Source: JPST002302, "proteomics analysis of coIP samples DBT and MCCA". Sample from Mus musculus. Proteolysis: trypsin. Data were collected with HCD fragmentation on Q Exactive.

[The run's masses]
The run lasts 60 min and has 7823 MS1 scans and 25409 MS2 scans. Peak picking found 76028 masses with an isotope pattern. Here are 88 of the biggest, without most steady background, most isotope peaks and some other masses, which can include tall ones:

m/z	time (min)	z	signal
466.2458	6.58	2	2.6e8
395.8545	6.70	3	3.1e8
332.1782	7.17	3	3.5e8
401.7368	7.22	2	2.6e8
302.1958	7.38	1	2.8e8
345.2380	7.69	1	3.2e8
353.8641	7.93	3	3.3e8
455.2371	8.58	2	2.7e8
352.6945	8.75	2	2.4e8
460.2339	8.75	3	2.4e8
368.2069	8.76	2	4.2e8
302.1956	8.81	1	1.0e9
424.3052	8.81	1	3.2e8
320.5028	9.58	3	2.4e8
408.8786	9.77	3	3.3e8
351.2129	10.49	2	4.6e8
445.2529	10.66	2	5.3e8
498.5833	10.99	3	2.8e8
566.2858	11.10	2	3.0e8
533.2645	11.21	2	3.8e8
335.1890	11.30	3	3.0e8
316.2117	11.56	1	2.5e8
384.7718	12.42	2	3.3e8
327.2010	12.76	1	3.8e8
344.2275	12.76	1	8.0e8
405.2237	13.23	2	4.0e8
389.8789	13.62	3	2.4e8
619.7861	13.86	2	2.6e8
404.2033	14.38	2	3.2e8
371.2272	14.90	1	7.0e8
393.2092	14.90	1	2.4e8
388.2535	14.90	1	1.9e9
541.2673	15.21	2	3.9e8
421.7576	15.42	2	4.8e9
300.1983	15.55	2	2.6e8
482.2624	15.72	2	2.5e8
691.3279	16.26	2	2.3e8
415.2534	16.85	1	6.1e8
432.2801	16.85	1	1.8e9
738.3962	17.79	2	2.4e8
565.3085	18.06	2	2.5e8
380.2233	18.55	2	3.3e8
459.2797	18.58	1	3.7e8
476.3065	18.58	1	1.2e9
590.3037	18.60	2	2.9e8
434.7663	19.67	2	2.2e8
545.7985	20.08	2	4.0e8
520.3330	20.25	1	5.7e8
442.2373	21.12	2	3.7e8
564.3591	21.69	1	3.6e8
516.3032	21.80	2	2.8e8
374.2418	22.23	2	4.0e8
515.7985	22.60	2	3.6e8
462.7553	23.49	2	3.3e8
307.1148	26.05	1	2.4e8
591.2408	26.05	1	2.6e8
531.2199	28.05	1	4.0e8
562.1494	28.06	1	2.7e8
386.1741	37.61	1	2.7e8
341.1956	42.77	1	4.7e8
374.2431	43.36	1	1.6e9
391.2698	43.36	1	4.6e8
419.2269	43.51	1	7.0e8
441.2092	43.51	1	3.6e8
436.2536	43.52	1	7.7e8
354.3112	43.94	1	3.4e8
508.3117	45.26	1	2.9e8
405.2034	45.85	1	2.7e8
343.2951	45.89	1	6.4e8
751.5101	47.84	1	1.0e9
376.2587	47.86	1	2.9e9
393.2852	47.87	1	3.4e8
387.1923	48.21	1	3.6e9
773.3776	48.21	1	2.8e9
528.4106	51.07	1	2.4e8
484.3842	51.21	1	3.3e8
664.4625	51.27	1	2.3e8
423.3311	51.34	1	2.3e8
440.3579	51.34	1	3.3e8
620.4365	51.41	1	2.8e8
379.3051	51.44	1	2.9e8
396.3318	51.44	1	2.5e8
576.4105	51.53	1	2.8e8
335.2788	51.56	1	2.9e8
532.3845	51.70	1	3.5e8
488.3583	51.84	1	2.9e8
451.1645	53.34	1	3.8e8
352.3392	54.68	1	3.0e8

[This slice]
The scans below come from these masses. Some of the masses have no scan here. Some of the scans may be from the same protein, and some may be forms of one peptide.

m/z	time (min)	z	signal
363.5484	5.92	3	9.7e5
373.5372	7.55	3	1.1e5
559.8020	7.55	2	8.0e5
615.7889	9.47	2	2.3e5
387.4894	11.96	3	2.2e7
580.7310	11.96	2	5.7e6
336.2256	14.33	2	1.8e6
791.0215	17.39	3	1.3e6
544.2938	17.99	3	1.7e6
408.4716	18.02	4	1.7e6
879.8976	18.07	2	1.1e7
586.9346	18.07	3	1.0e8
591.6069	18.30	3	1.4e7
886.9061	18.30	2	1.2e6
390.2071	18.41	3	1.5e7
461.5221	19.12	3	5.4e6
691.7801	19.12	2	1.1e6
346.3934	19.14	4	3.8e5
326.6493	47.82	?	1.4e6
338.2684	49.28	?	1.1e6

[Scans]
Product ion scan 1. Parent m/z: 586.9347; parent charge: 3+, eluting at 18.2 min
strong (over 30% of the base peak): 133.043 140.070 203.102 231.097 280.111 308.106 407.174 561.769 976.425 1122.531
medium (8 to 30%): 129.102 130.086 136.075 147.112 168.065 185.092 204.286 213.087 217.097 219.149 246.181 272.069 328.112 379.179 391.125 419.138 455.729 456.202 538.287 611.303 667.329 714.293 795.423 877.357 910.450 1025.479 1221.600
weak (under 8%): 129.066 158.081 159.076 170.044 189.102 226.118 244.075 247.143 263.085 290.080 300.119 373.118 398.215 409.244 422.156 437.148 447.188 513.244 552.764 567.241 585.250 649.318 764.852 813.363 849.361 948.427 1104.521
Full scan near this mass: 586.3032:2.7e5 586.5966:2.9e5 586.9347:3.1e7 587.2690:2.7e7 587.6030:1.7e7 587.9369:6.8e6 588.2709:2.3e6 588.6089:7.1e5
Best match: TEC(cam)FVPDDKEEYVK (0.99)
Protein: Myosin-6 (Myh6, Q02566)
Peak identities:
129.102: y1-H2O
130.086: y1-NH3
133.043: C(cam) immonium
136.075: Y immonium
147.112: y1
203.102: a2
213.087: b2-H2O
219.149: FV-CO internal
231.097: b2
246.181: y2
247.143: FV internal
272.069: EC(cam)-H2O internal
280.111: C(cam)F-CO internal
290.080: EC(cam) internal
308.106: C(cam)F internal
328.112: PDD internal
373.118: b3-H2O
391.125: b3
398.215: y6^2
407.174: C(cam)FV internal
409.244: y3
419.138: EC(cam)F-H2O internal
422.156: EEY internal
437.148: EC(cam)F internal
455.729: y7^2
513.244: y8^2
538.287: y4
552.764: y9-H2O^2
561.769: y9^2
585.250: PDDKE internal
611.303: y10^2
649.318: y5-H2O
667.329: y5
714.293: PDDKEE internal
764.852: y12^2
795.423: y6
910.450: y7
1025.479: y8
1104.521: y9-H2O
1122.531: y9
1221.600: y10

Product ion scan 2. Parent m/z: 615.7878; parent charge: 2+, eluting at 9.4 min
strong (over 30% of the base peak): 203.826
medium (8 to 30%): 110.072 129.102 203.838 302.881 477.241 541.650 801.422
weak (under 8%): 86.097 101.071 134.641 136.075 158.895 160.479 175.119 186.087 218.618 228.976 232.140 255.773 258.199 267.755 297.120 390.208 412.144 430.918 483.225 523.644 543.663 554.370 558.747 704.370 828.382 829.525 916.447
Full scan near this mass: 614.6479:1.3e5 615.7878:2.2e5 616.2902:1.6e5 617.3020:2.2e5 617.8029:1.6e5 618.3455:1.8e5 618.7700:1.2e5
Best match: EGQDPNLSSAGR (0.99)
Protein: Papilin (Papln, Q9EPX2)
Peak identities:
86.097: L/I immonium
101.071: Q immonium
175.119: y1
232.140: y2
297.120: b3-H2O
390.208: y4
412.144: b4-H2O
477.241: y5
704.370: y7
801.422: y8
916.447: y9

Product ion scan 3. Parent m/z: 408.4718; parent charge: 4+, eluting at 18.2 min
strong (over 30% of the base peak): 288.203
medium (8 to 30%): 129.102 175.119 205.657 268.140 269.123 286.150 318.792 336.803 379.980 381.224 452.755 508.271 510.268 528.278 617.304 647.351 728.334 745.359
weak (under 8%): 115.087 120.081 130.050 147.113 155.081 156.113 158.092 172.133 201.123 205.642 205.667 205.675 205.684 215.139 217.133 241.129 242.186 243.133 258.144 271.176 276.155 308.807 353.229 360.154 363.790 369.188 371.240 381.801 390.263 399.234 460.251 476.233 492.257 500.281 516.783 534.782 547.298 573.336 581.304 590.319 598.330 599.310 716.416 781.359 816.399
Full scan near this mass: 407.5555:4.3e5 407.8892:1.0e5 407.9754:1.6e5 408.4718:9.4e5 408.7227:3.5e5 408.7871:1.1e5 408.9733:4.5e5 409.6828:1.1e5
Best match: ERLEAQTRPFDIR (0.99)
Protein: Myosin-6 (Myh6, Q02566)
Peak identities:
120.081: F immonium
158.092: y1-NH3
175.119: y1
215.139: LE-CO internal
243.133: LE internal
268.140: b2-H2O
269.123: b2-NH3
271.176: y2-NH3
286.150: b2
288.203: y2
360.154: PFD internal
371.240: a3
381.224: b3-H2O
399.234: b3
452.755: y7^2
500.281: a4
508.271: y8-NH3^2
510.268: b4-H2O
516.783: y8^2
528.278: b4
581.304: b5-H2O
599.310: b5
647.351: y5

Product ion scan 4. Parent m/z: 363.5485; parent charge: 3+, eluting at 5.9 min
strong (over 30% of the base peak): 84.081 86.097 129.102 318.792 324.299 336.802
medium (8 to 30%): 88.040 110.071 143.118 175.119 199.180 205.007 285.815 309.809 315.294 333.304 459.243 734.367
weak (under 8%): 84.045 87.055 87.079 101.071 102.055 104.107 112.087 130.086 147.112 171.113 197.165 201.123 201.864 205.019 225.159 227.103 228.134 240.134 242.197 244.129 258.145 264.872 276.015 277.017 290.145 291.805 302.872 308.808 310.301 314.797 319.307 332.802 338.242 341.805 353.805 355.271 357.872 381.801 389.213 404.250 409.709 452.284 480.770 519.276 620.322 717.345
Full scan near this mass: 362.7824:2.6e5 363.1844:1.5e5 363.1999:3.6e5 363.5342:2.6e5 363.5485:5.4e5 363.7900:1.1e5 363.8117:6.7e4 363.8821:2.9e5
Best match: KLINTDKEK (0.99)
Protein: SEC24 homolog C, COPII coat complex component (Sec24c, G3X972)
Peak identities:
84.045: E-H2O immonium
84.081: K-NH3 immonium
86.097: L/I immonium
87.055: N immonium
88.040: D immonium
102.055: E immonium
129.102: y1-H2O
130.086: y1-NH3
147.112: y1
225.159: b2-NH3
258.145: y2-H2O
338.242: b3-NH3
355.271: b3
357.872: parent-NH3^3
404.250: y3
452.284: b4-NH3
480.770: y8^2
519.276: y4
620.322: y5
717.345: y6-NH3
734.367: y6

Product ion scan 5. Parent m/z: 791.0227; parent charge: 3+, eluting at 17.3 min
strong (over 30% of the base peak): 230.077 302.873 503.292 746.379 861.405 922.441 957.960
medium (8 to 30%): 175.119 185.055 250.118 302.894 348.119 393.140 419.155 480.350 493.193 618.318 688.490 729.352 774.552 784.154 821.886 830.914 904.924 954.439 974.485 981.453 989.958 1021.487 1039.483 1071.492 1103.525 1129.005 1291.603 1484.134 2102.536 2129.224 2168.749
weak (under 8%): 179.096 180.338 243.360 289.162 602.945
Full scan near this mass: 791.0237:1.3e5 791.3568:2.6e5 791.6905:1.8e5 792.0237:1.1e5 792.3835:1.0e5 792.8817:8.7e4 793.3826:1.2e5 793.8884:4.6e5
Best match: NN(deam)YATM(ox)RPDSTEIDQDTINR (0.75); alternatively NN(deam)YATMRP(ox)DSTEIDQDTINR (0.10); alternatively N(deam)NYATM(ox)RPDSTEIDQDTINR (0.10)
The site of the modification is ambiguous.
Protein: Collagen alpha-2(VI) chain (Col6a2, Q02788)
Peak identities (top candidate):
175.119: y1
230.077: b2
289.162: y2
393.140: b3
503.292: y4
618.318: y5
729.352: y6-NH3
746.379: y6
821.886: y14-NH3^2
861.405: y7
922.441: y16-CH4SO^2
954.439: y16^2
957.960: y17-CH4SO^2
974.485: y8
981.453: y17-NH3^2
989.958: y17^2
1071.492: y18^2
1103.525: y9
1129.005: y19^2
1291.603: y11

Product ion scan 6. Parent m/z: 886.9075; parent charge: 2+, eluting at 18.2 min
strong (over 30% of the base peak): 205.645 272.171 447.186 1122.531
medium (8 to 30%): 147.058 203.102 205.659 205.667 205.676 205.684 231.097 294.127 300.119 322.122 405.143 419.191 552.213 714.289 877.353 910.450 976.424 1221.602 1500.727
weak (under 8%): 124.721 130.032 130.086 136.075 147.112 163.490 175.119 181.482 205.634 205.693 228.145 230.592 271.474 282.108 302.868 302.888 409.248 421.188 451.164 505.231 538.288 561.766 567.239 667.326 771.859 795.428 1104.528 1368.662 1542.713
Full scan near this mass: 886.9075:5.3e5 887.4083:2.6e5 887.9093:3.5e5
Against scan 1, the neutral mass is about 14.02 Da heavier. Recurring here: scan 1's y3, y4, y5, y6, y7, y9, y9^2 and y10. Moved by the same mass, divided by the ion's charge: scan 1's b3 to 405.143, y12^2 to 771.859.
Best match: TEC(pam)FVPDDKEEYVK (0.90)
Protein: Myosin-6 (Myh6, Q02566)
Peak identities:
130.086: y1-NH3
136.075: Y immonium
147.112: y1
203.102: a2
231.097: b2
405.143: b3
409.248: y3
421.188: C(pam)FV internal
451.164: EC(pam)F internal
538.288: y4
552.213: b4
561.766: y9^2
667.326: y5
714.289: PDDKEE internal
771.859: y12^2
795.428: y6
910.450: y7
1104.528: y9-H2O
1122.531: y9
1221.602: y10
1368.662: y11
1542.713: y12

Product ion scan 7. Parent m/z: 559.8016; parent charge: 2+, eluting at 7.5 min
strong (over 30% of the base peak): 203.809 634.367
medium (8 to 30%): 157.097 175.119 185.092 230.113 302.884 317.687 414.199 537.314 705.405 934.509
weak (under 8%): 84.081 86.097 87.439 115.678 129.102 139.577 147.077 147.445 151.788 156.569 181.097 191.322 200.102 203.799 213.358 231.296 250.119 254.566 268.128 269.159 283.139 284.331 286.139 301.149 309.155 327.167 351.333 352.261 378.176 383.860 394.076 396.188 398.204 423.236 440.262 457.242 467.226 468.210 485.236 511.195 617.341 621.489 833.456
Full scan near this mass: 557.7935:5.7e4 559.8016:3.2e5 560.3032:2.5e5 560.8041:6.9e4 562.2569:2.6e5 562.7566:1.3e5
Best match: SPTQAPPPPAR (0.99)
Protein: Sorbin and SH3 domain containing 2 (Sorbs2, D3Z0N2)
Peak identities:
157.097: a2
175.119: y1
185.092: b2
200.102: QA internal
230.113: TQ internal
268.128: b3-H2O
269.159: y5^2
283.139: TQA-H2O internal
286.139: b3
301.149: TQA internal
309.155: PTQ-H2O internal
317.687: y6^2
327.167: PTQ internal
396.188: b4-H2O
398.204: PTQA internal
414.199: b4
423.236: y4-NH3
440.262: y4
457.242: a5
467.226: b5-H2O
468.210: b5-NH3
485.236: b5
537.314: y5
617.341: y6-NH3
634.367: y6
705.405: y7
833.456: y8
934.509: y9

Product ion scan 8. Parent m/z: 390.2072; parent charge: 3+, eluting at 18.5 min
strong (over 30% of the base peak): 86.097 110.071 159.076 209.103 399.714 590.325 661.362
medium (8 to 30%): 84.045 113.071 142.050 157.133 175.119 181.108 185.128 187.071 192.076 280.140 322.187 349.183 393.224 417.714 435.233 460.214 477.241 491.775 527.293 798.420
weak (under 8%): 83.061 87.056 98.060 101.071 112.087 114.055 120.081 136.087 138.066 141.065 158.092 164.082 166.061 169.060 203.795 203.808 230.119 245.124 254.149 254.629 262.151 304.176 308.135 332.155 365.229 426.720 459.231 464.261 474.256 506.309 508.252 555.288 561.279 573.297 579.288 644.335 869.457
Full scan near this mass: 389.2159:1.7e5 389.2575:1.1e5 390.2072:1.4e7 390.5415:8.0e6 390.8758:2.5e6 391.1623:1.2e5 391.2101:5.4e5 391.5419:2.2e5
Best match: (fo)-SALAHALQSSR (0.55); alternatively S(fo)ALAHALQSSR (0.35)
The site of the modification is ambiguous.
Protein: Myosin-1 (Myh1, Q5SX40)
Peak identities (top candidate):
84.045: Q-NH3 immonium
86.097: L/I immonium
101.071: Q immonium
110.071: H immonium
112.087: R-NH3 immonium
157.133: AL-CO internal
158.092: y1-NH3
159.076: a2
169.060: b2-H2O
175.119: y1
181.108: AH-CO internal
185.128: AL internal
187.071: b2
209.103: AH internal
230.119: y4-H2O^2
245.124: y2-NH3
254.629: b5^2
262.151: y2
280.140: AHA internal
322.187: LAH internal
332.155: y3-NH3
349.183: y3
393.224: ALAH internal
399.714: y7^2
426.720: y8-NH3^2
435.233: y8^2
459.231: y4-H2O
460.214: y4-NH3
477.241: y4
491.775: y9^2
508.252: b5
527.293: y10^2
561.279: b6-H2O
573.297: y5-NH3
579.288: b6
590.325: y5
644.335: y6-NH3
661.362: y6
798.420: y7
869.457: y8

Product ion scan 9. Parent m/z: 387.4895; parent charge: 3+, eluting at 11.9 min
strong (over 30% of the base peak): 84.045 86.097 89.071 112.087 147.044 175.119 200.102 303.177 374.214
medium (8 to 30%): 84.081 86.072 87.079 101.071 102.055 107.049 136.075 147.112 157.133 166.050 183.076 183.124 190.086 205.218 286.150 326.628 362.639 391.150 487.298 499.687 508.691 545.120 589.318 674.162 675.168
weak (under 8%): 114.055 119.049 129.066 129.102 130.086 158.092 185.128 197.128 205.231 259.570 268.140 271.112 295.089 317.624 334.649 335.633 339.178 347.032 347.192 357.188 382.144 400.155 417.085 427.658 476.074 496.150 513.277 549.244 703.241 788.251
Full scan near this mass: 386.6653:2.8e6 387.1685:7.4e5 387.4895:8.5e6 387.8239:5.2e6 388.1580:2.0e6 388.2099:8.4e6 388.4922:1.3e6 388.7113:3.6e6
Best match: AQYEEIAQR and an iron(III) ion in place of three protons (+52.911 Da), position not fixed by the fragments (0.90)
Protein: Keratin, type II cytoskeletal 2 epidermal (KRT2, P35908, Homo sapiens) (or a close relative), a common contaminant
Peak identities:
84.045: E-H2O immonium
86.097: L/I immonium
101.071: Q immonium
102.055: E immonium
112.087: R-NH3 immonium
136.075: Y immonium
157.133: IA-CO internal
158.092: y1-NH3
175.119: y1
183.076: b2-NH3
185.128: IA internal
200.102: b2
286.150: y2-NH3
303.177: y2
357.188: y3-NH3
374.214: y3
487.298: y4
545.120: b4
674.162: b5

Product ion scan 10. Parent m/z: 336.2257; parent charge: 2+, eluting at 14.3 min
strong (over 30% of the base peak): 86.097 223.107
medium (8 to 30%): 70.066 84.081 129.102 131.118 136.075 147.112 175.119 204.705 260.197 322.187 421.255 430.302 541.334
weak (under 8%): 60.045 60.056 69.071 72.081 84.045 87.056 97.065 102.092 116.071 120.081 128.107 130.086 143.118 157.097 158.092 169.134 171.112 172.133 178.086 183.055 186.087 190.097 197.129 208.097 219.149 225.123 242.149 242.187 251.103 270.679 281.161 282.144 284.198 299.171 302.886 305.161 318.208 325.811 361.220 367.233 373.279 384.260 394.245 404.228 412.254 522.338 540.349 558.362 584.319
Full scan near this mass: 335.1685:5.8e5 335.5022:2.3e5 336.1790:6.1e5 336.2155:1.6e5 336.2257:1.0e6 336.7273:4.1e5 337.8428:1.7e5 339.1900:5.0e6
Best match: LGAGLIK (0.98)
Protein: Lipase maturation factor 1 (Lmf1, Q3U3R4)
Peak identities:
84.081: K-NH3 immonium
86.097: L/I immonium
129.102: y1-H2O
130.086: y1-NH3
143.118: a2
147.112: y1
171.112: b2
186.087: GAG internal
242.149: b3
242.187: y2-H2O
260.197: y2
281.161: b4-H2O
284.198: GLI internal
299.171: b4
373.279: y3
384.260: a5
394.245: b5-H2O
412.254: b5
430.302: y4
541.334: y6-NH3
558.362: y6

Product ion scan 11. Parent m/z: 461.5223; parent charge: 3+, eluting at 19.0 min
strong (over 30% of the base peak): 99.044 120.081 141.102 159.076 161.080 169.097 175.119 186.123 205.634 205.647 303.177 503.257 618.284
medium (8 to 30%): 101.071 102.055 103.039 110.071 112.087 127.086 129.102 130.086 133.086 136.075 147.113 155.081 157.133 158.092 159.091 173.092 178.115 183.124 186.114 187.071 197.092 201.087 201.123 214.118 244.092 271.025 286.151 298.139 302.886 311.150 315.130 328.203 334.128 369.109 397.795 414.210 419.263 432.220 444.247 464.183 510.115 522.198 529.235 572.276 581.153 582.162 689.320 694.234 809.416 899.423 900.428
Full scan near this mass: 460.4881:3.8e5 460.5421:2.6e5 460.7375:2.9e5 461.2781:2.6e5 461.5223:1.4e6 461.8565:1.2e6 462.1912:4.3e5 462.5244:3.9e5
Best match: NVQDAIADAEQR plus an iron(III) ion in place of three protons (+52.911 Da), site not determined (0.90)
Protein: Keratin, type II cytoskeletal 2 epidermal (KRT2, P35908, Homo sapiens) (or a close relative), a common contaminant
Peak identities:
101.071: Q immonium
102.055: E immonium
112.087: R-NH3 immonium
158.092: y1-NH3
175.119: y1
186.123: a2
197.092: b2-NH3
214.118: b2
286.151: y2-NH3
303.177: y2
414.210: y3-H2O
432.220: y3
503.257: y4
510.115: b4
581.153: b5
618.284: y5
689.320: y6
694.234: b6

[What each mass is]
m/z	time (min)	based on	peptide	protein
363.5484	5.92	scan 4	KLINTDKEK	Sec24c
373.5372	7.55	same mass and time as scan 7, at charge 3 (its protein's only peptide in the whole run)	SPTQAPPPPAR	Sorbs2 (rests on one peptide)
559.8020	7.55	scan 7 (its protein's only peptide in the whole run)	SPTQAPPPPAR	Sorbs2 (rests on one peptide)
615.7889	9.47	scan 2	EGQDPNLSSAGR	Papln
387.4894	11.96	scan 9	AQYEEIAQR + an iron(III) ion in place of three protons (+52.911 Da) (site open)	KRT2 of Homo sapiens (or a close relative), a contaminant
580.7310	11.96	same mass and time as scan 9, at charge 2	AQYEEIAQR, carrying an iron(III) ion in place of three protons (+52.911 Da) at an undetermined site	KRT2 of Homo sapiens (or a close relative), a contaminant
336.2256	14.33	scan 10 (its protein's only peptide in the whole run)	LGAGLIK	Lmf1 (rests on one peptide)
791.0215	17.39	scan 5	NN(deam)YATM(ox)RPDSTEIDQDTINR (site uncertain)	Col6a2
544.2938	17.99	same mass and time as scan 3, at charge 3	ERLEAQTRPFDIR	Myh6
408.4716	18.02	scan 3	ERLEAQTRPFDIR	Myh6
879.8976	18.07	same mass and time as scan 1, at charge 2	TEC(cam)FVPDDKEEYVK	Myh6
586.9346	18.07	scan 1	TEC(cam)FVPDDKEEYVK	Myh6
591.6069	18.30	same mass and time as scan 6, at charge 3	TEC(pam)FVPDDKEEYVK	Myh6
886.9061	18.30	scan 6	TEC(pam)FVPDDKEEYVK	Myh6
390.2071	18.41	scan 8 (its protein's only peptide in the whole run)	(fo)-SALAHALQSSR (site uncertain)	Myh1 (rests on one peptide)
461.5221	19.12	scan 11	NVQDAIADAEQR with an iron(III) ion in place of three protons (+52.911 Da); the site is not settled	KRT2 of Homo sapiens (or a close relative), a contaminant
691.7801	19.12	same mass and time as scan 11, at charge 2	NVQDAIADAEQR with an iron(III) ion in place of three protons (+52.911 Da); the site is not settled	KRT2 of Homo sapiens (or a close relative), a contaminant
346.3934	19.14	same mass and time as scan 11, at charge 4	NVQDAIADAEQR and an iron(III) ion in place of three protons (+52.911 Da), position not fixed by the fragments	KRT2 of Homo sapiens (or a close relative), a contaminant
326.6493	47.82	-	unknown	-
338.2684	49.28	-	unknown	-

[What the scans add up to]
- Scans 1, 3 and 6: 2 peptides of Myosin-6 (Myh6, Q02566). These scans cover residues 22-48 of its 1938 residues.
- Scans 9 and 11: 2 peptides of Keratin, type II cytoskeletal 2 epidermal (KRT2, P35908, Homo sapiens), a common contaminant. These scans cover residues 354-362 and 419-430 of its 639 residues.